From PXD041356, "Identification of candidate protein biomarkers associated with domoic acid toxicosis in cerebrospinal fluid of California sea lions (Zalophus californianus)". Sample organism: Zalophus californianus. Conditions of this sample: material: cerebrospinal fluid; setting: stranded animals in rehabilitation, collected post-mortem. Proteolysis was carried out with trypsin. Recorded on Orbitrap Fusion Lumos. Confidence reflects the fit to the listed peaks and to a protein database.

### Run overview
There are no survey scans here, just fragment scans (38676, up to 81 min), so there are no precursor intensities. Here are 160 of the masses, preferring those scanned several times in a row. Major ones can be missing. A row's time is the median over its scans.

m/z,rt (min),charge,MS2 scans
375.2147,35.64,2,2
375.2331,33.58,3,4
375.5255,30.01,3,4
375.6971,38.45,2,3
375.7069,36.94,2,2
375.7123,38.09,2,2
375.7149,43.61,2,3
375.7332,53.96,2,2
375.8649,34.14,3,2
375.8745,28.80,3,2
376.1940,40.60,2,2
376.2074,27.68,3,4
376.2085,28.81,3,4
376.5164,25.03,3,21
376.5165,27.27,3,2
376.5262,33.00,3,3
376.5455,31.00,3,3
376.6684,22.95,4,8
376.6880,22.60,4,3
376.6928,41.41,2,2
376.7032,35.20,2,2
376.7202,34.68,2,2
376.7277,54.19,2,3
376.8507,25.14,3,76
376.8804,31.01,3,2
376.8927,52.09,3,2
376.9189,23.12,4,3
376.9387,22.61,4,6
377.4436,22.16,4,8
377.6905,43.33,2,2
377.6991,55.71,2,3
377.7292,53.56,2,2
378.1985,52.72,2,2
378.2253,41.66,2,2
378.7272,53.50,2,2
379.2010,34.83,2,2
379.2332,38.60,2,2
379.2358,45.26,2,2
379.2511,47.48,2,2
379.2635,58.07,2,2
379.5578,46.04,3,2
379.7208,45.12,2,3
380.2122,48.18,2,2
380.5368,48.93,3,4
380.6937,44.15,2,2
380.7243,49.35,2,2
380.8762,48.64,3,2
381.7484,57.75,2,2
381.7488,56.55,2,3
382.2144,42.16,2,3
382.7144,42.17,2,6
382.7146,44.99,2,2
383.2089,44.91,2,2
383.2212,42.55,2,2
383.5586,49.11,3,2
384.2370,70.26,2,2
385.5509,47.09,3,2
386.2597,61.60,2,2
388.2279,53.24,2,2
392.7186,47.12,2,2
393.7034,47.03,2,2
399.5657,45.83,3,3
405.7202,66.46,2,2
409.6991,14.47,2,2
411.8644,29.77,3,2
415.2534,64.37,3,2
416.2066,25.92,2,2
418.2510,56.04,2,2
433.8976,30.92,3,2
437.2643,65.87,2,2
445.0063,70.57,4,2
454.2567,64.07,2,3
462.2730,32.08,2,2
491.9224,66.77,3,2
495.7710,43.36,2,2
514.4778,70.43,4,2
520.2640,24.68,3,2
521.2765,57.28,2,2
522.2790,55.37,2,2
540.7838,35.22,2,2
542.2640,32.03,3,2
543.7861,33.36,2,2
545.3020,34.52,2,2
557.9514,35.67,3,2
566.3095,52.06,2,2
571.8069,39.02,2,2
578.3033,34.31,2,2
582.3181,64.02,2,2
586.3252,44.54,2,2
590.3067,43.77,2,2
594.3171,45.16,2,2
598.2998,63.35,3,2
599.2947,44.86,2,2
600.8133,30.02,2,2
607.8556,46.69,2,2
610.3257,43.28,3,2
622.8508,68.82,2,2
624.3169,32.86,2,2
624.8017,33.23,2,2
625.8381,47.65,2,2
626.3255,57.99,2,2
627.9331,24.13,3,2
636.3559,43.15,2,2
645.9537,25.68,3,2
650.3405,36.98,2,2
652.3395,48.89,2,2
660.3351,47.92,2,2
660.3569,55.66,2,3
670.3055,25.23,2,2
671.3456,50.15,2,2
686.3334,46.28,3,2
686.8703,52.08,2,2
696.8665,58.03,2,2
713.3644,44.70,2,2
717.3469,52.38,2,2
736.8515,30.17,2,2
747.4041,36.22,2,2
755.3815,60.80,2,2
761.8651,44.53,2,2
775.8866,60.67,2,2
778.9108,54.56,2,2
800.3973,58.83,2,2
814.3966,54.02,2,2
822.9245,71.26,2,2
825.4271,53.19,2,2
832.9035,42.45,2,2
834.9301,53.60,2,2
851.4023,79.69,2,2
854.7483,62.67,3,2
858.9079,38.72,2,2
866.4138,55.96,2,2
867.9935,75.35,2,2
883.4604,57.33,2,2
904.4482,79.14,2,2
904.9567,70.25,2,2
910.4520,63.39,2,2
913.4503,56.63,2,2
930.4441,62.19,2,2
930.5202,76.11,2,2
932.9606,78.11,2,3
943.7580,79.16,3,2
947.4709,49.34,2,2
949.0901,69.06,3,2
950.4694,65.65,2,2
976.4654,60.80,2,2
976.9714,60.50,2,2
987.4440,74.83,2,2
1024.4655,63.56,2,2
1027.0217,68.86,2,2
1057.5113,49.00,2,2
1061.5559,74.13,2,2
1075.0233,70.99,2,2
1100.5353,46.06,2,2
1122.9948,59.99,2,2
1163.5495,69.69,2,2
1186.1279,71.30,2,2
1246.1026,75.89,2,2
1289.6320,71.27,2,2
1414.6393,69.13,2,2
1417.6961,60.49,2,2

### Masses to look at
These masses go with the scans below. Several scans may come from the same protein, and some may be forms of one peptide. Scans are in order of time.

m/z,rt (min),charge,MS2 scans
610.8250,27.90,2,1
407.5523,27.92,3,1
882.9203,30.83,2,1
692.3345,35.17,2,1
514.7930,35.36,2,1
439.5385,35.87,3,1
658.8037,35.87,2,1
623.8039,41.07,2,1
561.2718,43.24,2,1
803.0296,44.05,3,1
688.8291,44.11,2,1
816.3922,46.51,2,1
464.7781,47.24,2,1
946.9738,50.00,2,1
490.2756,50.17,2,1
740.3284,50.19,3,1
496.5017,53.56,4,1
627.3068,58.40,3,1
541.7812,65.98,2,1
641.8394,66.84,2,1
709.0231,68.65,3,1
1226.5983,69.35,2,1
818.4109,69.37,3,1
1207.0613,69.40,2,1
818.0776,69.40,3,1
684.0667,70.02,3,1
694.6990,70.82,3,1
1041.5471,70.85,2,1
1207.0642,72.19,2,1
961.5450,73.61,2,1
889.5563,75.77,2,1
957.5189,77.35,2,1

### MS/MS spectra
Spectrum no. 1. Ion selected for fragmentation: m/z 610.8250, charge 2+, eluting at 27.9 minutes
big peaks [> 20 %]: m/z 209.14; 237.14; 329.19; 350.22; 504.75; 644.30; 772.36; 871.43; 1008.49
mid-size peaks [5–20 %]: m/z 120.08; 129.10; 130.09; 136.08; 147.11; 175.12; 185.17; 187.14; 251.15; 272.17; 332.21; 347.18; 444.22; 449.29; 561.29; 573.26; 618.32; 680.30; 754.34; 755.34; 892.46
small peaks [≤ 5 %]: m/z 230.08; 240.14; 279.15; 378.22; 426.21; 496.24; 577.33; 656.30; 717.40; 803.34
Matched peaks: 175.12 is y1 | 185.17 is a2 | 209.14 is int HV-CO | 237.14 is int HV | 251.15 is int IH | 272.17 is y2 | 329.19 is y3 | 332.21 is b3-H2O | 350.22 is b3 | 426.21 is y4-H2O | 444.22 is y4 | 449.29 is b4 | 496.24 is y9-NH3^2 | 504.75 is y9^2 | 561.29 is y10^2 | 573.26 is y5 | 644.30 is y6 | 754.34 is y7-H2O | 755.34 is y7-NH3 | 772.36 is y7 | 871.43 is y8 | 892.46 is b8 | 1008.49 is y9
Match: VIHVQAEN(deam)GPR
ID confidence: 99%
Next best: nothing close

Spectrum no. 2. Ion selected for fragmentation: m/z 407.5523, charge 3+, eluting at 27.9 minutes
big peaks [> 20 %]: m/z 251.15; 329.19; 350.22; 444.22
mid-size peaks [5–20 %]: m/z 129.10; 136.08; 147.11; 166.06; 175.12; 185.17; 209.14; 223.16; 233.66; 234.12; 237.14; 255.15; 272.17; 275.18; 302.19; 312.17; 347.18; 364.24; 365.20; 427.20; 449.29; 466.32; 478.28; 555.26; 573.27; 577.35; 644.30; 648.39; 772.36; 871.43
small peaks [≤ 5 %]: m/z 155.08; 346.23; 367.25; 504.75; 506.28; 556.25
The same neutral mass as scan 1, at another charge and at about the same time. Recurring here: that scan's y2, y3, y4, y5, y6, y7, y8 and y9^2.
Matched peaks: 155.08 is int GP | 175.12 is y1 | 185.17 is a2 | 209.14 is int HV-CO | 223.16 is int IH-CO | 237.14 is int HV | 251.15 is int IH | 255.15 is y2-NH3 | 272.17 is y2 | 312.17 is y3-NH3 | 329.19 is y3 | 350.22 is b3 | 365.20 is int HVQ | 427.20 is y4-NH3 | 444.22 is y4 | 449.29 is b4 | 478.28 is int IHVQ | 504.75 is y9^2 | 555.26 is y5-H2O | 573.27 is y5 | 577.35 is b5 | 644.30 is y6 | 648.39 is b6 | 772.36 is y7 | 871.43 is y8
Match: VIHVQAEN(deam)GPR
ID confidence: 99%
Next best: nothing close

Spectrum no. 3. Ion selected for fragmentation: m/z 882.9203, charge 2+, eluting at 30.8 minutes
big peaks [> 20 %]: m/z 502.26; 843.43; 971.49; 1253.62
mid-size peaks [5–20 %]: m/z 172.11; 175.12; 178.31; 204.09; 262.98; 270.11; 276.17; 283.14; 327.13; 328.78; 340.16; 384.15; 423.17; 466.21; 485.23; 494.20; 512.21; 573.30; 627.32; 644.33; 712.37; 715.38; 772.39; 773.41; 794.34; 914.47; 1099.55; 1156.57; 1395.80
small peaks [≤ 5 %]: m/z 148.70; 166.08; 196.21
Matched peaks: 175.12 is y1 | 270.11 is int PGD | 276.17 is y2 | 283.14 is int PGQ | 327.13 is int GPGD | 340.16 is b5 | 485.23 is y4-NH3 | 494.20 is b7-H2O | 502.26 is y4 | 512.21 is b7 | 573.30 is y5 | 627.32 is y14^2 | 644.33 is y6 | 715.38 is y7 | 772.39 is y8 | 794.34 is b10 | 843.43 is y9 | 914.47 is y10 | 971.49 is y11 | 1099.55 is y12 | 1156.57 is y13 | 1253.62 is y14
Match: AGGGPGDPGQGAAGAAAPETR
ID confidence: 99%
Next best: nothing close

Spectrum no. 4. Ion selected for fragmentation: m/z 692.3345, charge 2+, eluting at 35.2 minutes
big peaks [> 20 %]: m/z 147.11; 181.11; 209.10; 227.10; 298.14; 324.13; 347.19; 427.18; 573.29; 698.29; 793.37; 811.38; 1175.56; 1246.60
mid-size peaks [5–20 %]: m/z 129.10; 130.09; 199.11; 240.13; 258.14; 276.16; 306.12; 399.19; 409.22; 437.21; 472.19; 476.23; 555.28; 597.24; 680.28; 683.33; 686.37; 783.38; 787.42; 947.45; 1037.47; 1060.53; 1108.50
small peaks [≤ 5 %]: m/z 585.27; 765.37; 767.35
Matched peaks: 129.10 is y1-H2O | 130.09 is y1-NH3 | 147.11 is y1 | 181.11 is a2 | 199.11 is int PE-CO | 209.10 is b2 | 227.10 is int PE | 258.14 is y2-H2O | 276.16 is y2 | 298.14 is int PEA | 306.12 is b3-H2O | 324.13 is b3 | 347.19 is y3 | 409.22 is a4 | 427.18 is int PEAE | 437.21 is b4 | 476.23 is y4 | 555.28 is y5-H2O | 573.29 is y5 | 597.24 is b5 | 680.28 is b6-H2O | 683.33 is p-H2O^2 | 686.37 is y6 | 698.29 is b6 | 783.38 is a7 | 787.42 is y7 | 793.37 is b7-H2O | 811.38 is b7 | 947.45 is y8 | 1037.47 is b9 | 1060.53 is y9 | 1108.50 is b10 | 1175.56 is y10 | 1246.60 is y11
Match: HADLC(cam)TLPEAEK
ID confidence: 99%
Next best: nothing close

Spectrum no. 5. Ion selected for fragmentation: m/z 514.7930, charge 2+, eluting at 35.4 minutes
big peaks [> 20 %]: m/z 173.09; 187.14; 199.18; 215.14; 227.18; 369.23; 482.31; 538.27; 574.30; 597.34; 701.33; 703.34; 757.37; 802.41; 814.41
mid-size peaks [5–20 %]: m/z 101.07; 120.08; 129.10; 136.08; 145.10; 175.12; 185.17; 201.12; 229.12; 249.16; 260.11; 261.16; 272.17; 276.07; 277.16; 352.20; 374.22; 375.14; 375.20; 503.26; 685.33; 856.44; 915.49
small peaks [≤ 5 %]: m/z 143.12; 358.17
Matched peaks: 101.07 is imm(Q) | 175.12 is y1 | 199.18 is a2 | 227.18 is b2 | 374.22 is y3 | 503.26 is y4 | 574.30 is y5 | 685.33 is y6-H2O | 703.34 is y6 | 802.41 is y7 | 915.49 is y8
Match: LLVEAEQAR
ID confidence: 99%
Next best: nothing close
Another precursor seems to contribute: TAVC(cam)DIPPR (2+), giving 173.09 is b2 | 369.23 is y3 | 482.31 is y4 | 597.34 is y5 | 757.37 is y6 | 856.44 is y7

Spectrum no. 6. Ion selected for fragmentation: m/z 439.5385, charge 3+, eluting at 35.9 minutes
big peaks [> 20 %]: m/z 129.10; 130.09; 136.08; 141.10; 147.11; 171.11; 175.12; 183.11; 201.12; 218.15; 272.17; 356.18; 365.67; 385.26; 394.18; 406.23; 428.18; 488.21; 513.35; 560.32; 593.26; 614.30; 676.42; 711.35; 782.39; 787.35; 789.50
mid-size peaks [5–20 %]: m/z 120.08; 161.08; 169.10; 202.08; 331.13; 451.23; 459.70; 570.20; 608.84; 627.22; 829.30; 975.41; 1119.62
Matched peaks: 129.10 is y1-H2O | 130.09 is y1-NH3 | 147.11 is y1 | 201.12 is a2 | 218.15 is y2 | 365.67 is y6^2 | 394.18 is y7^2 | 459.70 is y8^2 | 488.21 is y9^2 | 593.26 is y5 | 787.35 is y7 | 975.41 is y9
Match: EVLGMGHDEMAK
ID confidence: 99%
Next best: nothing close
Another precursor seems to contribute: TPSNELYKPLR (3+), giving 175.12 is y1 | 385.26 is y3 | 513.35 is y4 | 676.42 is y5 | 789.50 is y6 | 1119.62 is y9

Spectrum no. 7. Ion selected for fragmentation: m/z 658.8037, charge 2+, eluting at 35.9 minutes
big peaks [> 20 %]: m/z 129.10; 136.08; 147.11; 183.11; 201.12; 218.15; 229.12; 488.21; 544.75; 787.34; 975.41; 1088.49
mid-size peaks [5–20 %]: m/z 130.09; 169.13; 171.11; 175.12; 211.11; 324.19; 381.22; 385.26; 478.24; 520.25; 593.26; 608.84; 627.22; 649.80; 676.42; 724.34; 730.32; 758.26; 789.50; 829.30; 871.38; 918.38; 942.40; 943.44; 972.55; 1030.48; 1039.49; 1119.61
Same neutral mass as scan 6, at another charge and at about the same time. Recurring here: scan 6's y1, y2, y5, y7, y9 and y9^2.
Matched peaks: 129.10 is y1-H2O | 130.09 is y1-NH3 | 147.11 is y1 | 171.11 is int LG | 201.12 is a2 | 211.11 is b2-H2O | 218.15 is y2 | 229.12 is b2 | 324.19 is b3-H2O | 381.22 is b4-H2O | 478.24 is y4 | 488.21 is y9^2 | 544.75 is y10^2 | 593.26 is y5 | 649.80 is p-H2O^2 | 730.32 is y6 | 787.34 is y7 | 918.38 is y8 | 975.41 is y9 | 1088.49 is y10
Match: EVLGMGHDEMAK
ID confidence: 99%
Next best: nothing close

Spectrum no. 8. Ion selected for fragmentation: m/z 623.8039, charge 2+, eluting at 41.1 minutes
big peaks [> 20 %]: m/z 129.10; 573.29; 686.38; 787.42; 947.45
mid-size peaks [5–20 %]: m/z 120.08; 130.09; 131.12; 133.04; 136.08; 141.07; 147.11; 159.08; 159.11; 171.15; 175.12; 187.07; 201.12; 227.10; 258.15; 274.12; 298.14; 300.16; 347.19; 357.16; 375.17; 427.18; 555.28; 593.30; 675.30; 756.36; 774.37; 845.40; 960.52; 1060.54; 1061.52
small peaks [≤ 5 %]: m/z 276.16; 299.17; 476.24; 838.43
Against scan 4, this peptide measures about 137.06 Da lighter. The peaks in common include that scan's y2, y3, y4, y5, y6, y7, y8 and y9. Shifted by that mass: scan 4's b3 to 187.07 (b2 here), b4 to 300.16 (b3 here).
Matched peaks: 129.10 is y1-H2O | 130.09 is y1-NH3 | 133.04 is imm(C(cam)) | 147.11 is y1 | 159.08 is a2 | 187.07 is b2 | 227.10 is int PE | 258.15 is y2-H2O | 274.12 is int LC(cam) | 276.16 is y2 | 298.14 is int PEA | 300.16 is b3 | 347.19 is y3 | 357.16 is int LC(cam)T-H2O | 375.17 is int LC(cam)T | 427.18 is int PEAE | 476.24 is y4 | 555.28 is y5-H2O | 573.29 is y5 | 686.38 is y6 | 787.42 is y7 | 947.45 is y8 | 1060.54 is y9
Match: ADLC(cam)TLPEAEK
ID confidence: 99%
Next best: nothing close

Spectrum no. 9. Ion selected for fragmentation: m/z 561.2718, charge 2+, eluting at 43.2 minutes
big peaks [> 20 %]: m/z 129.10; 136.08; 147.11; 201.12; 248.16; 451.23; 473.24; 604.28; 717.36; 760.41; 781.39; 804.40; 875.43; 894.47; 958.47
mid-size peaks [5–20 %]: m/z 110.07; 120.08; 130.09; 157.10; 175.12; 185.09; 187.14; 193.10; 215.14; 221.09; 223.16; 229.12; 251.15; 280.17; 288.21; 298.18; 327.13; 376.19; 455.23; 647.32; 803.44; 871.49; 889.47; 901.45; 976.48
Matched peaks: 129.10 is y1-H2O | 130.09 is y1-NH3 | 136.08 is imm(Y) | 147.11 is y1 | 157.10 is int PS-CO | 185.09 is int PS | 193.10 is a2 | 201.12 is int SL | 221.09 is b2 | 280.17 is int PSL-H2O | 298.18 is int PSL | 327.13 is int PGGD | 376.19 is y4 | 451.23 is y9^2 | 455.23 is y5-H2O | 473.24 is y5 | 604.28 is y6 | 717.36 is y7 | 804.40 is y8 | 901.45 is y9 | 958.47 is y10
Match: YGPSLMPGGDK
ID confidence: 99%
Next best: nothing close
Another precursor seems to contribute: DLLFRDDTK (2+), giving 229.12 is b2 | 248.16 is y2 | 781.39 is y6 | 875.43 is b7 | 894.47 is y7 | 976.48 is b8

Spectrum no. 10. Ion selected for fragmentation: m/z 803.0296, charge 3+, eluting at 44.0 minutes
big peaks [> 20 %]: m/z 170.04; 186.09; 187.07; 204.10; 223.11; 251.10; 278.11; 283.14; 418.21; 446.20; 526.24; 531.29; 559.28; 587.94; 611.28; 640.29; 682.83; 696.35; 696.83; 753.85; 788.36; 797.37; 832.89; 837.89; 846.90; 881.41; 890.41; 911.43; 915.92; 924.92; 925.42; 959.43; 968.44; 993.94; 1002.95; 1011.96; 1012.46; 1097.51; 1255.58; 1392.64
Matched peaks: 186.09 is y2-H2O | 187.07 is y2-NH3 | 204.10 is y2 | 223.11 is int SY-CO | 251.10 is int SY | 278.11 is int YN | 283.14 is b3 | 418.21 is a4 | 446.20 is b4 | 531.29 is a5 | 559.28 is b5 | 696.35 is b6 | 696.83 is b12^2 | 753.85 is b14^2 | 788.36 is b15-H2O^2 | 797.37 is b15^2 | 837.89 is b16-H2O^2 | 846.90 is b16^2 | 881.41 is b17-H2O^2 | 890.41 is b17^2 | 911.43 is b8 | 924.92 is b18-H2O^2 | 925.42 is b18-NH3^2 | 968.44 is b19-H2O^2 | 1011.96 is b20-H2O^2 | 1012.46 is b20-NH3^2 | 1097.51 is b9 | 1255.58 is b11 | 1392.64 is b12
Match: PGQYIHTNWTGHGGSVSSSSYNA
ID confidence: 99%
Next best: nothing close

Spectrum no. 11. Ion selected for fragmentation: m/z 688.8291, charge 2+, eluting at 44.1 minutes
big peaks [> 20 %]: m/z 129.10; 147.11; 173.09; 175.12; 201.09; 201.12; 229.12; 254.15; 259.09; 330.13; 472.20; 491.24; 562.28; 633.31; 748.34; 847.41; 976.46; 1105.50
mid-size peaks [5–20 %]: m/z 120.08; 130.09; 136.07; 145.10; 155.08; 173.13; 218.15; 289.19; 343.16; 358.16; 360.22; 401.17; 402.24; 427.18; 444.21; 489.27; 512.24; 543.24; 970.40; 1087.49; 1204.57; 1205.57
Matched peaks: 145.10 is a2 | 155.08 is b2-H2O | 173.09 is b2 | 173.13 is int TV-CO | 175.12 is y1 | 201.12 is int TV | 229.12 is int VE | 254.15 is b3-H2O | 259.09 is int EE | 358.16 is int VEE | 491.24 is y4 | 512.24 is b5-H2O | 562.28 is y5 | 633.31 is y6 | 748.34 is y7 | 847.41 is y8 | 976.46 is y9 | 1087.49 is y10-H2O | 1105.50 is y10 | 1204.57 is y11 | 1205.57 is y11 M+1
Match: ATVEEVDAAMNAR
ID confidence: 99%
Next best: nothing close

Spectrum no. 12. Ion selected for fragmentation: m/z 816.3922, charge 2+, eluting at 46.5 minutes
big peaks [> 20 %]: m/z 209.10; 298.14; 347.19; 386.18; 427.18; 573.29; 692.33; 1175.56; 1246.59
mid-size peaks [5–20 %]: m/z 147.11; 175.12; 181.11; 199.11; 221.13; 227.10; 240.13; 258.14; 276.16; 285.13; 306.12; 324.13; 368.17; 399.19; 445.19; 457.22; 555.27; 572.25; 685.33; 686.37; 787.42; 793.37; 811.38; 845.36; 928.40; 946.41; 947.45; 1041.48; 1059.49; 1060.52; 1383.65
Relative to scan 4, this peptide measures about 248.12 Da heavier. Shared peaks include scan 4's y3, y5, y6, y7, y8, y9, y10 and y11. Shifted by that mass: that scan's b2 to 457.22 (b4 here), b3 to 572.25 (b5 here), b4 to 685.33 (b6 here), b5 to 845.36 (b7 here), b6 to 946.41 (b8 here).
Matched peaks: 147.11 is y1 | 181.11 is int HA-CO | 199.11 is int PE-CO | 209.10 is int HA | 221.13 is a2 | 227.10 is int PE | 258.14 is y2-H2O | 276.16 is y2 | 285.13 is int FH | 298.14 is int PEA | 347.19 is y3 | 368.17 is b3-H2O | 386.18 is b3 | 427.18 is int PEAE | 457.22 is b4 | 555.27 is y5-H2O | 572.25 is b5 | 573.29 is y5 | 685.33 is b6 | 686.37 is y6 | 692.33 is y12^2 | 787.42 is y7 | 845.36 is b7 | 928.40 is b8-H2O | 946.41 is b8 | 947.45 is y8 | 1041.48 is b9-H2O | 1059.49 is b9 | 1060.52 is y9 | 1175.56 is y10 | 1246.59 is y11 | 1383.65 is y12
Match: TFHADLC(cam)TLPEAEK
ID confidence: 99%
Next best: nothing close

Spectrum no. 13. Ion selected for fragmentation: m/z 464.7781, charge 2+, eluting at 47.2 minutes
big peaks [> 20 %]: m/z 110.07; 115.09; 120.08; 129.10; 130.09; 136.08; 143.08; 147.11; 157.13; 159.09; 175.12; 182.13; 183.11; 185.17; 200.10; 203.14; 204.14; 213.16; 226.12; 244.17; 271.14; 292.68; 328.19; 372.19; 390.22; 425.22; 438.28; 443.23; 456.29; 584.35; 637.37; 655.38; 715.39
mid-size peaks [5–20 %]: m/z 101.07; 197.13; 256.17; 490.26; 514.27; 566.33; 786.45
Matched peaks: 101.07 is imm(Q) | 185.17 is a2 | 203.14 is y2 | 213.16 is b2 | 256.17 is y3-H2O | 271.14 is int AQA | 372.19 is int ATAQ | 438.28 is b5-H2O | 456.29 is b5 | 566.33 is b6-H2O | 584.35 is b6 | 637.37 is b7-H2O | 655.38 is b7
Match: LVATAQAALA
ID confidence: 99%
Next best: nothing close

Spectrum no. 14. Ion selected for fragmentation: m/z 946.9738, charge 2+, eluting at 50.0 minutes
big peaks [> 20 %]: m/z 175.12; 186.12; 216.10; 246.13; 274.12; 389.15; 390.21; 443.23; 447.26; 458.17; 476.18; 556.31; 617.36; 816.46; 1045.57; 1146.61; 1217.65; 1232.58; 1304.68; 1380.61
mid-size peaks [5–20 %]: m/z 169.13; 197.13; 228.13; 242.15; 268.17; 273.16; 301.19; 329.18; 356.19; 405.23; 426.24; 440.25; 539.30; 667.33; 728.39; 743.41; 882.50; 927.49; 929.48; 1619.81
Matched peaks: 246.13 is a2 | 274.12 is b2 | 389.15 is b3 | 447.26 is y4 | 458.17 is b4-H2O | 476.18 is b4 | 617.36 is y6 | 728.39 is y7-NH3 | 816.46 is y8 | 927.49 is y9-NH3 | 1045.57 is y10 | 1146.61 is y11 | 1217.65 is y12 | 1304.68 is y13 | 1619.81 is y16
Match: C(cam)LDSISATTQAQGLSNVK
ID confidence: 99%
Next best: nothing close

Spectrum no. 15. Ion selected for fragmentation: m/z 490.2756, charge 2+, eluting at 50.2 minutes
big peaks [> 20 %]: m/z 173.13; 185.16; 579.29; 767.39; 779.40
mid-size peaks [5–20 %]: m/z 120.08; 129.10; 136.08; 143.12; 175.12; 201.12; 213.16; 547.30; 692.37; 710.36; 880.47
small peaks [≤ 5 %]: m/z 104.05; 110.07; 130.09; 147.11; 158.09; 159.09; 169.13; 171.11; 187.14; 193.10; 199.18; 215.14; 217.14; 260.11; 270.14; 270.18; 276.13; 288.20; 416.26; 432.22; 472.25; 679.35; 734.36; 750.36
Matched peaks: 104.05 is imm(M) | 136.08 is imm(Y) | 143.12 is int LG-CO | 158.09 is y1-NH3 | 171.11 is int LG | 175.12 is y1 | 185.16 is a2 | 213.16 is b2 | 260.11 is int MQ | 270.18 is b3 | 288.20 is y2 | 416.26 is y3 | 432.22 is y7-NH3^2 | 547.30 is y4 | 710.36 is y5 | 750.36 is y6-NH3 | 767.39 is y6 | 880.47 is y7
Match: VLGYMQLR
ID confidence: 99%
Next best: nothing close

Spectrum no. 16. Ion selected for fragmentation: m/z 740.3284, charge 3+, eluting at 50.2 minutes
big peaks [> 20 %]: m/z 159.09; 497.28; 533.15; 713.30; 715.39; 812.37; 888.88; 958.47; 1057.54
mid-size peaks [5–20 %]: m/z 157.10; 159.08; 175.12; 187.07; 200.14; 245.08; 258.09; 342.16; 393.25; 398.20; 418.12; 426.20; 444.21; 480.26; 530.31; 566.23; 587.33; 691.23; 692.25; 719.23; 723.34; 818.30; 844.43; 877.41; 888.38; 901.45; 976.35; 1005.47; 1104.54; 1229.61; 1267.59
Matched peaks: 157.10 is b2 | 159.08 is int GT | 159.09 is imm(W) | 187.07 is int GE | 258.09 is int PC(cam) | 393.25 is y3 | 418.12 is int PC(cam)C(cam) | 426.20 is b5-H2O | 444.21 is b5 | 530.31 is y4 | 533.15 is int PC(cam)C(cam)D | 587.33 is y5 | 715.39 is y7 | 719.23 is int PC(cam)C(cam)DW | 818.30 is int PC(cam)C(cam)DWV | 844.43 is y8 | 888.38 is y16^2 | 888.88 is y16^2 M+1 | 901.45 is y9 | 958.47 is y10 | 976.35 is b9 | 1057.54 is y11
Match: VGTGEPC(cam)C(cam)DWVGGEGAGHFVK
ID confidence: 99%
Next best: nothing close

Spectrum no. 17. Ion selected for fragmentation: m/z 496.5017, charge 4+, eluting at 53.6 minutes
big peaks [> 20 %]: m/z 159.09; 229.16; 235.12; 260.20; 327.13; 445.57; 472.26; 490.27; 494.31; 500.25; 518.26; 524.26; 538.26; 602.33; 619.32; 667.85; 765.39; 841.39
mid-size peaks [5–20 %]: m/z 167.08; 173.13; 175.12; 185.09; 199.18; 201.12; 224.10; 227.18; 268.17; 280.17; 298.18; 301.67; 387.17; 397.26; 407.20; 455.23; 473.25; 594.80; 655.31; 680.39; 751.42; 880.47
Matched peaks: 159.09 is imm(W) | 167.08 is int PS-H2O | 173.13 is int SL-CO | 185.09 is int PS | 201.12 is int SL | 235.12 is int PH | 260.20 is y2 | 280.17 is int PSL-H2O | 298.18 is int PSL | 327.13 is int PGGD | 387.17 is b4-H2O | 397.26 is y3 | 445.57 is y12^3 | 455.23 is int PGGDK | 490.27 is a5 | 494.31 is y4 | 500.25 is b5-H2O | 518.26 is b5 | 619.32 is y11^2 | 667.85 is y12^2 | 680.39 is y5 | 751.42 is y6 | 880.47 is y7
Match: YGPSLMPGGDKEAWPHIK
ID confidence: 99%
Next best: nothing close

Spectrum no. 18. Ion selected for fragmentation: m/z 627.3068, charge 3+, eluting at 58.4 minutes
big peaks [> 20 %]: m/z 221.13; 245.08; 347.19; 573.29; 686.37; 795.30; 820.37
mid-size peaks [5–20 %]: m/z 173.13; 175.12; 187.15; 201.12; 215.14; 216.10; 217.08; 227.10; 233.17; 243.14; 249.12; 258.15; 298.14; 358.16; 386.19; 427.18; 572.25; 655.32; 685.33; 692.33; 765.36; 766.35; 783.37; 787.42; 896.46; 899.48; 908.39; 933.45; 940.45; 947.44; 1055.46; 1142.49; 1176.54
Compared with scan 12, this peptide measures about 248.13 Da heavier. Shared peaks include that scan's y3, y5, y6, y7, y8 and y12^2. Shifted by that mass: that scan's b5 to 820.37 (b7 here), b6 to 933.45 (b8 here).
Matched peaks: 187.15 is int TL-CO | 215.14 is int TL | 221.13 is a2 | 227.10 is int PE | 249.12 is b2 | 258.15 is y2-H2O | 298.14 is int PEA | 347.19 is y3 | 427.18 is int PEAE | 573.29 is y5 | 686.37 is y6 | 692.33 is y12^2 | 787.42 is y7 | 820.37 is b7 | 933.45 is b8 | 940.45 is p^2 | 947.44 is y8
Match: TFTFHADLC(cam)TLPEAEK
ID confidence: 90%
Next best: nothing close

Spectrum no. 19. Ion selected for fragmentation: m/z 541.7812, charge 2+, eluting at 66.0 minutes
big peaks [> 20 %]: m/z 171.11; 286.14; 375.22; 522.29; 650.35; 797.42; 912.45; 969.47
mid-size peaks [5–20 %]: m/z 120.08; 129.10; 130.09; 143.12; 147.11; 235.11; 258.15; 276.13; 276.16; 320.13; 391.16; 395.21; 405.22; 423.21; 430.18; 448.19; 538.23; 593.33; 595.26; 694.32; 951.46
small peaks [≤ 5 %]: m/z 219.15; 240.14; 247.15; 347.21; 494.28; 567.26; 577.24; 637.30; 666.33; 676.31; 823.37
Matched peaks: 120.08 is imm(F) | 129.10 is y1-H2O | 130.09 is y1-NH3 | 143.12 is a2 | 147.11 is y1 | 171.11 is b2 | 219.15 is int FV-CO | 247.15 is int FV | 258.15 is a3 | 276.13 is int FGA | 276.16 is y2 | 286.14 is b3 | 320.13 is int GDF | 375.22 is y3 | 391.16 is int DFGA | 423.21 is int FGAF | 522.29 is y4 | 593.33 is y5 | 650.35 is y6 | 797.42 is y7 | 912.45 is y8 | 951.46 is y9-H2O | 969.47 is y9
Match: IGDFGAFVEK
ID confidence: 99%
Next best: nothing close

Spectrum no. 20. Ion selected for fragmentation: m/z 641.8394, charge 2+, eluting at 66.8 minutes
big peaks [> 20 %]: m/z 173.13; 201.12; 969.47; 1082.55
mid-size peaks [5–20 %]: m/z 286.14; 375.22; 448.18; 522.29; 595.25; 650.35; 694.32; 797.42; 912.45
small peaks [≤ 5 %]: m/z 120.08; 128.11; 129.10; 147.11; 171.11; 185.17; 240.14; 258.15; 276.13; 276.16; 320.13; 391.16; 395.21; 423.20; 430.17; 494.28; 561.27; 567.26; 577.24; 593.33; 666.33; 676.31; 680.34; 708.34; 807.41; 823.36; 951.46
Against scan 19, the neutral mass is about 200.12 Da heavier. The peaks in common include scan 19's y2, y3, y4, y5, y6, y7, y8 and y9.
Matched peaks: 120.08 is imm(F) | 129.10 is y1-H2O | 147.11 is y1 | 171.11 is int IG | 173.13 is a2 | 201.12 is b2 | 258.15 is y2-H2O | 276.13 is int FGA | 276.16 is y2 | 286.14 is int IGD | 320.13 is int GDF | 375.22 is y3 | 391.16 is int DFGA | 423.20 is int FGAF | 522.29 is y4 | 593.33 is y5 | 650.35 is y6 | 797.42 is y7 | 912.45 is y8 | 951.46 is y9-H2O | 969.47 is y9 | 1082.55 is y10
Match: TVIGDFGAFVEK
ID confidence: 99%
Next best: nothing close

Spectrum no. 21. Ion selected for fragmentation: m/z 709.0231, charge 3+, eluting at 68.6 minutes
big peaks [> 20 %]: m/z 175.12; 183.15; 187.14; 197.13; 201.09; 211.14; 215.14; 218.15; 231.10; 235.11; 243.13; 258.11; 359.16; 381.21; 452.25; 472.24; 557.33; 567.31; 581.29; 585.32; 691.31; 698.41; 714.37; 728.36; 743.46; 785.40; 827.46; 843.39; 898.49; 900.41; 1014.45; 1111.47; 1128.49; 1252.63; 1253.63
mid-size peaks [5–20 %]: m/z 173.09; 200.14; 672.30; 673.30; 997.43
Matched peaks: 173.09 is int EA-CO | 187.14 is a2 | 197.13 is b2-H2O | 200.14 is y2-H2O | 201.09 is int EA | 215.14 is b2 | 218.15 is y2 | 231.10 is int TE | 235.11 is int AY | 243.13 is int IE | 258.11 is int EQ | 359.16 is int TEQ | 381.21 is y3 | 452.25 is y4 | 472.24 is b4 | 557.33 is a5 | 567.31 is b5-H2O | 581.29 is y5 | 585.32 is b5 | 698.41 is b6 | 728.36 is y6 | 827.46 is b7 | 843.39 is y7 | 898.49 is b8 | 900.41 is y8 | 997.43 is y9-NH3 | 1014.45 is y9 | 1111.47 is y10-NH3 | 1128.49 is y10
Match: ITEQLIEAVNNGDFEAYAK
ID confidence: 99%
Next best: nothing close

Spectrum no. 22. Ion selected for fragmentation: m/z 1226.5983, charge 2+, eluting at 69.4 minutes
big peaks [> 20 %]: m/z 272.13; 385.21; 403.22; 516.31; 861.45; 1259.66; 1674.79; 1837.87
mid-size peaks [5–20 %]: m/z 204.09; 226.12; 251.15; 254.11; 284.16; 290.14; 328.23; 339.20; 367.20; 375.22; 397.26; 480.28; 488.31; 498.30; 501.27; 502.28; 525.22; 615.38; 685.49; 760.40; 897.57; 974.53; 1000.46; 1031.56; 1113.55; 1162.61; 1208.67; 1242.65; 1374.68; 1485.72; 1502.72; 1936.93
Matched peaks: 251.15 is int HL | 272.13 is b3-H2O | 290.14 is b3 | 328.23 is int TLI | 375.22 is a4 | 385.21 is b4-H2O | 397.26 is y3 | 403.22 is b4 | 488.31 is a5 | 498.30 is b5-H2O | 516.31 is b5 | 615.38 is b6 | 760.40 is y6 | 861.45 is y7 | 974.53 is y8 | 1031.56 is y9 | 1162.61 is y10 | 1259.66 is y11 | 1374.68 is y12 | 1485.72 is y13-NH3 | 1502.72 is y13 | 1674.79 is y15 | 1837.87 is y16 | 1936.93 is y17
Match: TSTLIVYGDQDPMGLTSFEHLK
ID confidence: 90%
Next best: nothing close

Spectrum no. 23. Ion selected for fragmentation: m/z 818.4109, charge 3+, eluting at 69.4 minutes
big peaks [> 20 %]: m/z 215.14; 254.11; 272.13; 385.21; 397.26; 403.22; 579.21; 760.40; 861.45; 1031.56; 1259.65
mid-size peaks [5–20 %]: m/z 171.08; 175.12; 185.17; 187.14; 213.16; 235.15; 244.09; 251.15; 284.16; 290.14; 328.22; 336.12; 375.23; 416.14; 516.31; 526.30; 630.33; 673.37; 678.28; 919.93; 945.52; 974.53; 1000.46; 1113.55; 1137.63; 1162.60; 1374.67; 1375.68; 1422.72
Matched peaks: 171.08 is b2-H2O | 185.17 is int IV-CO | 187.14 is int TL-CO | 213.16 is int IV | 215.14 is int TL | 244.09 is int DQ | 251.15 is int HL | 272.13 is b3-H2O | 290.14 is b3 | 328.22 is int TLI | 336.12 is int YGD | 375.23 is a4 | 385.21 is b4-H2O | 397.26 is y3 | 403.22 is b4 | 416.14 is int GDQD | 516.31 is b5 | 526.30 is y4 | 630.33 is y11^2 | 673.37 is y5 | 760.40 is y6 | 861.45 is y7 | 974.53 is y8 | 1031.56 is y9 | 1162.60 is y10 | 1259.65 is y11 | 1374.67 is y12 | 1375.68 is y12 M+1
Match: TSTLIVYGDQDPMGLTSFEHLK isolated at M+1
ID confidence: 98%
Next best: nothing close

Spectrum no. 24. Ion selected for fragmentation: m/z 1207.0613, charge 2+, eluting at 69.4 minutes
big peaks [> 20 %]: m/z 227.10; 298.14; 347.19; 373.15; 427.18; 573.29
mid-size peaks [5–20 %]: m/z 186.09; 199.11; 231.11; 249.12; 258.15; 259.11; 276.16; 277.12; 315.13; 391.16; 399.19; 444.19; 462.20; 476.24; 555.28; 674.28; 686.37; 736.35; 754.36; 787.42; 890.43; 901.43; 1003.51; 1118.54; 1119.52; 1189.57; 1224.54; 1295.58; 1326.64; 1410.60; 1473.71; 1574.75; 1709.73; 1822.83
Against scan 18, this peptide measures about 533.21 Da heavier. The peaks in common include that scan's y3, y5, y6 and y7.
Matched peaks: 186.09 is int NA | 199.11 is int PE-CO | 227.10 is int PE | 249.12 is a2 | 258.15 is y2-H2O | 259.11 is b2-H2O | 276.16 is y2 | 277.12 is b2 | 298.14 is int PEA | 315.13 is int NAE | 347.19 is y3 | 373.15 is b3-H2O | 391.16 is b3 | 427.18 is int PEAE | 444.19 is b4-H2O | 462.20 is b4 | 476.24 is y4 | 555.28 is y5-H2O | 573.29 is y5 | 674.28 is b6-H2O | 686.37 is y6 | 787.42 is y7 | 890.43 is y8 | 1003.51 is y9 | 1118.54 is y10 | 1189.57 is y11 | 1224.54 is b10 | 1295.58 is b11 | 1326.64 is y12 | 1410.60 is b12 | 1473.71 is y13 | 1574.75 is y14 | 1709.73 is b15-H2O
Match: EFNAETFTFHADLCTLPEAEK
ID confidence: 99%
Next best: nothing close

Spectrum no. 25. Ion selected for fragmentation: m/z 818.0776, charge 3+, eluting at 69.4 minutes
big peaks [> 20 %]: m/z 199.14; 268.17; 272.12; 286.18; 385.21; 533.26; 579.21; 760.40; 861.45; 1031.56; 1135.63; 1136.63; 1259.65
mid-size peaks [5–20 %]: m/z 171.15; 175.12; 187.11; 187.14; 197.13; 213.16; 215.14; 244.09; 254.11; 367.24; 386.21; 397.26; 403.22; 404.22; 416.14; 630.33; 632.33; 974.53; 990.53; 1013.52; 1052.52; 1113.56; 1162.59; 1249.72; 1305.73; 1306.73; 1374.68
Same neutral mass as scan 22, at another charge and at about the same time. Recurring here: that scan's y3, y6, y7, y8, y9, y10, y11 and y12.
Matched peaks: 272.12 is b3-H2O | 385.21 is b4-H2O | 397.26 is y3 | 403.22 is b4 | 416.14 is int GDQD | 630.33 is y11^2 | 760.40 is y6 | 861.45 is y7 | 974.53 is y8 | 1031.56 is y9 | 1162.59 is y10 | 1259.65 is y11 | 1374.68 is y12
Match: TSTLIVYGDQDPMGLTSFEHLK
ID confidence: 90%
Next best: nothing close

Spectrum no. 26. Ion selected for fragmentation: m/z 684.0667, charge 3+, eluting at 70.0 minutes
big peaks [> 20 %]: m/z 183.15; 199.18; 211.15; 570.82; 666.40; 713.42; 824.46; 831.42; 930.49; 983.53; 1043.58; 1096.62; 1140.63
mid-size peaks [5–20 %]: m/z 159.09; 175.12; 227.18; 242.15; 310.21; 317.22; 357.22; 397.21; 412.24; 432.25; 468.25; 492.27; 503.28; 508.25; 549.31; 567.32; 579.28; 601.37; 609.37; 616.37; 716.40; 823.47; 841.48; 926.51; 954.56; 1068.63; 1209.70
Matched peaks: 183.15 is int PI-CO | 211.15 is int PI | 242.15 is int LQ | 317.22 is y3 | 357.22 is y7^2 | 397.21 is int PIAD | 412.24 is y8-H2O^2 | 432.25 is y4 | 468.25 is int PIADA | 492.27 is b10^2 | 503.28 is y5 | 567.32 is int PIADAV | 609.37 is b6 | 616.37 is y6 | 666.40 is b7 | 713.42 is y7 | 823.47 is y8-H2O | 824.46 is y8-NH3 | 841.48 is y8 | 926.51 is b9 | 954.56 is y9 | 983.53 is b10 | 1068.63 is a11 | 1096.62 is b11 | 1209.70 is b12
Match: KGPNIVGPYGLLQPIADAVK
ID confidence: 99%
Next best: nothing close
Another precursor seems to contribute: LLPLVDDEALIR (2+), giving 175.12 is y1 | 227.18 is b2 | 601.37 is y5 | 716.40 is y6 | 831.42 is y7 | 930.49 is y8 | 1043.58 is y9 | 1140.63 is y10

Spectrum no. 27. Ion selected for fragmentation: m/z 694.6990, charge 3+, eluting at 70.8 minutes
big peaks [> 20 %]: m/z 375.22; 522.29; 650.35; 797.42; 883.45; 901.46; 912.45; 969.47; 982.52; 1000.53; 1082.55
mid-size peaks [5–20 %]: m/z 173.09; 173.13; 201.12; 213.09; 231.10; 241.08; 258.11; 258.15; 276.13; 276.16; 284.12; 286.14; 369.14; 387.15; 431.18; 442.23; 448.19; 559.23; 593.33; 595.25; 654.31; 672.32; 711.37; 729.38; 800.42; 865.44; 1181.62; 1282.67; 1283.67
Compared with scan 20, the neutral mass is about 799.41 Da heavier. The peaks in common include that scan's y3, y4, y5, y6, y7, y8, y9 and y10. Moved by the same mass: scan 20's b2 to 1000.53 (b9 here).
Matched peaks: 173.09 is b2 | 173.13 is int TV-CO | 201.12 is int TV | 213.09 is int TE-H2O | 231.10 is int TE | 258.11 is int EQ | 258.15 is y2-H2O | 276.13 is int FGA | 276.16 is y2 | 284.12 is b3-H2O | 286.14 is int IGD | 369.14 is int EEQ-H2O | 375.22 is y3 | 387.15 is int EEQ | 431.18 is b4 | 442.23 is b8-H2O^2 | 522.29 is y4 | 559.23 is b5 | 593.33 is y5 | 650.35 is y6 | 654.31 is b6-H2O | 672.32 is b6 | 797.42 is y7 | 800.42 is b7 | 883.45 is b8-H2O | 901.46 is b8 | 912.45 is y8 | 969.47 is y9 | 982.52 is b9-H2O | 1000.53 is b9 | 1082.55 is y10 | 1181.62 is y11 | 1282.67 is y12 | 1283.67 is y12 M+1
Match: ATEEQLKTVIGDFGAFVEK
ID confidence: 99%
Next best: nothing close

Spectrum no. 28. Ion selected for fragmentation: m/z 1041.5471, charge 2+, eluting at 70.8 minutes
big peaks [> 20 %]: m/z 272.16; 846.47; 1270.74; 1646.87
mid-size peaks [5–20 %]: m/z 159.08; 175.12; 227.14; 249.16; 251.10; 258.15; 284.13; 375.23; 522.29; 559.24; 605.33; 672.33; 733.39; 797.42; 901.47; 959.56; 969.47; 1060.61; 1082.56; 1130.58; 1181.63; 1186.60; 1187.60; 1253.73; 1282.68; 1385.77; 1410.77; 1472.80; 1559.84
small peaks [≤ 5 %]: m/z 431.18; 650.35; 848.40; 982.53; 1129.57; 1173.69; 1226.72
Same neutral mass as scan 27, in a different charge state and at about the same time. The peaks in common include that scan's b8, y4, y6, y7, y9, y10, y11 and y12.
Matched peaks: 258.15 is y2-H2O | 284.13 is b3-H2O | 431.18 is b4 | 522.29 is y4 | 559.24 is b5 | 650.35 is y6 | 672.33 is b6 | 797.42 is y7 | 901.47 is b8 | 969.47 is y9 | 982.53 is b9-H2O | 1082.56 is y10 | 1181.63 is y11 | 1282.68 is y12 | 1410.77 is y13
Match: ATEEQLKTVIGDFGAFVEK
ID confidence: 99%
Next best: nothing close
Another precursor seems to contribute: SALYSSSDPLTLLQTETVR (2+), giving 159.08 is b2 | 175.12 is y1 | 272.16 is b3 | 605.33 is y5 | 733.39 is y6 | 846.47 is y7 | 959.56 is y8 | 1060.61 is y9 | 1173.69 is y10 | 1270.74 is y11 | 1385.77 is y12 | 1472.80 is y13 | 1559.84 is y14 | 1646.87 is y15

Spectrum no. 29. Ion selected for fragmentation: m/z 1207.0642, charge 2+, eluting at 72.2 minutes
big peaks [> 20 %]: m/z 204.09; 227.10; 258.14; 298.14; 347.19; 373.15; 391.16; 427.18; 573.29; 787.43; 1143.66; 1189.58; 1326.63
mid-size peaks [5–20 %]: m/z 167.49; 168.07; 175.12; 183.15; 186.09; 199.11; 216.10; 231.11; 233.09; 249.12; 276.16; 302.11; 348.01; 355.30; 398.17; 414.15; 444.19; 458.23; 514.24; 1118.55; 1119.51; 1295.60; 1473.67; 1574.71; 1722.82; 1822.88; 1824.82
The same precursor as scan 24, but 3 min later. The peaks in common include scan 24's b3, y2, y3, y5, y7, y10, y11 and y12.
Matched peaks: 186.09 is int NA | 199.11 is int PE-CO | 227.10 is int PE | 249.12 is a2 | 258.14 is y2-H2O | 276.16 is y2 | 298.14 is int PEA | 347.19 is y3 | 373.15 is b3-H2O | 391.16 is b3 | 427.18 is int PEAE | 444.19 is b4-H2O | 573.29 is y5 | 787.43 is y7 | 1118.55 is y10 | 1189.58 is y11 | 1326.63 is y12 | 1822.88 is y16
Match: EFNAETFTFHADLCTLPEAEK
ID confidence: 90%
Next best: nothing close

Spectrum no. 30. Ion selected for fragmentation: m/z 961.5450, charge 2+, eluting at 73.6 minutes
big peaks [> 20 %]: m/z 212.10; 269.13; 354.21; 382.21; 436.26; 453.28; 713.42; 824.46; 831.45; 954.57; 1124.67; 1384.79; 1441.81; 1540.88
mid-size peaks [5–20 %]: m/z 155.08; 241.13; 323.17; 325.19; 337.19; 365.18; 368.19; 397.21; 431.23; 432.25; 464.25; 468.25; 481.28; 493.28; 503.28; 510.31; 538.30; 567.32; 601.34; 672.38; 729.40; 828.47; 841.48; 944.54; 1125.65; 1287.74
Relative to scan 26, this peptide measures about 128.10 Da lighter. The peaks in common include scan 26's y4, y5, y7, y8 and y9. Shifted by that mass: that scan's b6 to 481.28 (b5 here), b7 to 538.30 (b6 here).
Matched peaks: 155.08 is b2 | 212.10 is int PN | 241.13 is a3 | 269.13 is b3 | 325.19 is int PNI | 354.21 is a4 | 365.18 is b4-NH3 | 382.21 is b4 | 397.21 is int PIAD | 431.23 is int PYGL | 432.25 is y4 | 453.28 is a5 | 464.25 is b5-NH3 | 468.25 is int PIADA | 481.28 is b5 | 503.28 is y5 | 510.31 is a6 | 538.30 is b6 | 567.32 is int PIADAV | 672.38 is int PYGLLQ | 713.42 is y7 | 824.46 is y8-NH3 | 841.48 is y8 | 954.57 is y9 | 1124.67 is y11 | 1287.74 is y12 | 1384.79 is y13 | 1441.81 is y14 | 1540.88 is y15
Match: GPNIVGPYGLLQPIADAVK
ID confidence: 99%
Next best: nothing close

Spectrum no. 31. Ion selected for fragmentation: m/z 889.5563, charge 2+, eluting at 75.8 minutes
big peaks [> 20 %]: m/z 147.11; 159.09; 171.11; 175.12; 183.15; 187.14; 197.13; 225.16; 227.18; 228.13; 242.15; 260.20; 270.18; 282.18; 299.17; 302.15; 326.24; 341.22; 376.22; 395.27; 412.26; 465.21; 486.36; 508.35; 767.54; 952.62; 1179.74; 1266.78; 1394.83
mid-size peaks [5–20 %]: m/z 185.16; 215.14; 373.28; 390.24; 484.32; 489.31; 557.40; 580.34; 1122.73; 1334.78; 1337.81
Matched peaks: 147.11 is y1 | 171.11 is b2 | 227.18 is int LL | 228.13 is int GGI | 242.15 is int LGA | 260.20 is y2 | 270.18 is b3 | 282.18 is int PLA | 299.17 is int IGQ | 341.22 is int AVLG | 373.28 is y3 | 395.27 is int PLAL | 486.36 is y4 | 508.35 is int PLALL | 557.40 is y5 | 580.34 is b7-H2O | 767.54 is y7 | 952.62 is y9 | 1122.73 is y11 | 1179.74 is y12 | 1266.78 is y13 | 1337.81 is y14 | 1394.83 is y15
Match: VAVLGASGGIGQPLALLLK isolated at M+1
ID confidence: 90%
Next best: nothing close

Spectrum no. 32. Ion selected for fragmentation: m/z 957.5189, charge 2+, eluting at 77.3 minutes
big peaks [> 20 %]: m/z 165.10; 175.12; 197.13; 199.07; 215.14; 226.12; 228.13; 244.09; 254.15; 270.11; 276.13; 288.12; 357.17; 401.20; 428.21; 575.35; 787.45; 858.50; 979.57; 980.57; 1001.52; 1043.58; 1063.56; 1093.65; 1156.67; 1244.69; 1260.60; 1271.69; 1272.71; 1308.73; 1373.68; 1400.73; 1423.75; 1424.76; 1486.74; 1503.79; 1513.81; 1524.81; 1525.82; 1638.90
Matched peaks: 175.12 is y1 | 199.07 is b2-H2O | 270.11 is b3-H2O | 288.12 is b3 | 401.20 is b4 | 787.45 is y7 | 858.50 is y8 | 1043.58 is y10 | 1156.67 is y11 | 1271.69 is y12 | 1400.73 is y13 | 1513.81 is y14
Match: DTALLEDLGQASGLLLER
ID confidence: 99%
Next best: nothing close

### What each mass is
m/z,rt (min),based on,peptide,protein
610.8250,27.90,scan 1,VIHVQAEN(deam)GPR,HAPLN1
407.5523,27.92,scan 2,VIHVQAEN(deam)GPR,HAPLN1
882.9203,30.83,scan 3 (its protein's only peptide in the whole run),AGGGPGDPGQGAAGAAAPETR,RAB32 (rests on one peptide)
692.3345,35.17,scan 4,HADLC(cam)TLPEAEK,ALB
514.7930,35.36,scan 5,LLVEAEQAR,HAPLN1
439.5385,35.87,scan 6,EVLGMGHDEMAK,PGD
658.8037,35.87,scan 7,EVLGMGHDEMAK,PGD
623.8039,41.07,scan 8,ADLC(cam)TLPEAEK,ALB
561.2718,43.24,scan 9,YGPSLMPGGDK,PGD
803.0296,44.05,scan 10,PGQYIHTNWTGHGGSVSSSSYNA,PGD
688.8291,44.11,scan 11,ATVEEVDAAMNAR,LOW QUALITY PROTEIN: heterogeneous nuclear ribonucleoprotein A1-like (A0A6P9F9S8)
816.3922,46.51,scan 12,TFHADLC(cam)TLPEAEK,ALB
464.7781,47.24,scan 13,LVATAQAALA,ALB
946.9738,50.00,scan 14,C(cam)LDSISATTQAQGLSNVK,METTL26
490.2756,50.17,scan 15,VLGYMQLR,NADH1
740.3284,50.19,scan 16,VGTGEPC(cam)C(cam)DWVGGEGAGHFVK,PGD
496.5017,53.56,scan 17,YGPSLMPGGDKEAWPHIK,PGD
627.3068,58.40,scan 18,TFTFHADLC(cam)TLPEAEK,ALB
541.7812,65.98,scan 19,IGDFGAFVEK,ALB
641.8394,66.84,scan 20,TVIGDFGAFVEK,ALB
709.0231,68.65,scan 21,ITEQLIEAVNNGDFEAYAK,CAMK2B
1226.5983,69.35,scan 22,TSTLIVYGDQDPMGLTSFEHLK,ABHD14B
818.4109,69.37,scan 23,TSTLIVYGDQDPMGLTSFEHLK isolated at M+1,ABHD14B
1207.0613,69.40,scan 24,EFNAETFTFHADLCTLPEAEK,ALB
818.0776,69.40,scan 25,TSTLIVYGDQDPMGLTSFEHLK,ABHD14B
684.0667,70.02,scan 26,KGPNIVGPYGLLQPIADAVK,NADH1
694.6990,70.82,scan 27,ATEEQLKTVIGDFGAFVEK,ALB
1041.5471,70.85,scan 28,ATEEQLKTVIGDFGAFVEK,ALB
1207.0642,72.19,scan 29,EFNAETFTFHADLCTLPEAEK,ALB
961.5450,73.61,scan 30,GPNIVGPYGLLQPIADAVK,NADH1
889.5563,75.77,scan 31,VAVLGASGGIGQPLALLLK isolated at M+1,MDH2
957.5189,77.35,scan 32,DTALLEDLGQASGLLLER,METTL26

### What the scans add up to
- Scans 1, 2 and 5: 2 peptides of Hyaluronan and proteoglycan link protein 1 (HAPLN1, A0A6J2DU22). These scans cover residues 29-48 of its 354 residues.
- Scans 4, 8, 12, 13, 18, 19, 20, 24, 27, 28 and 29: 9 peptides of Albumin (ALB, A0A6J2DJK1). These scans cover residues 525-545, 563-581 and 599-608 of its 608 residues.
- Scans 6, 7, 9, 10, 16 and 17: 5 peptides of 6-phosphogluconate dehydrogenase, decarboxylating (PGD, A0A6J2D790). These scans cover residues 137-154, 164-184, 207-218 and 461-483 of its 483 residues.
- Scans 14 and 32: 2 peptides of Methyltransferase-like 26 (METTL26, A0A6J2EMD4). These scans cover residues 63-80 and 171-188 of its 204 residues.
- Scans 15, 26 and 30: 3 peptides of NADH-ubiquinone oxidoreductase chain 1 (NADH1, Q08HL4). These scans cover residues 27-54 of its 318 residues.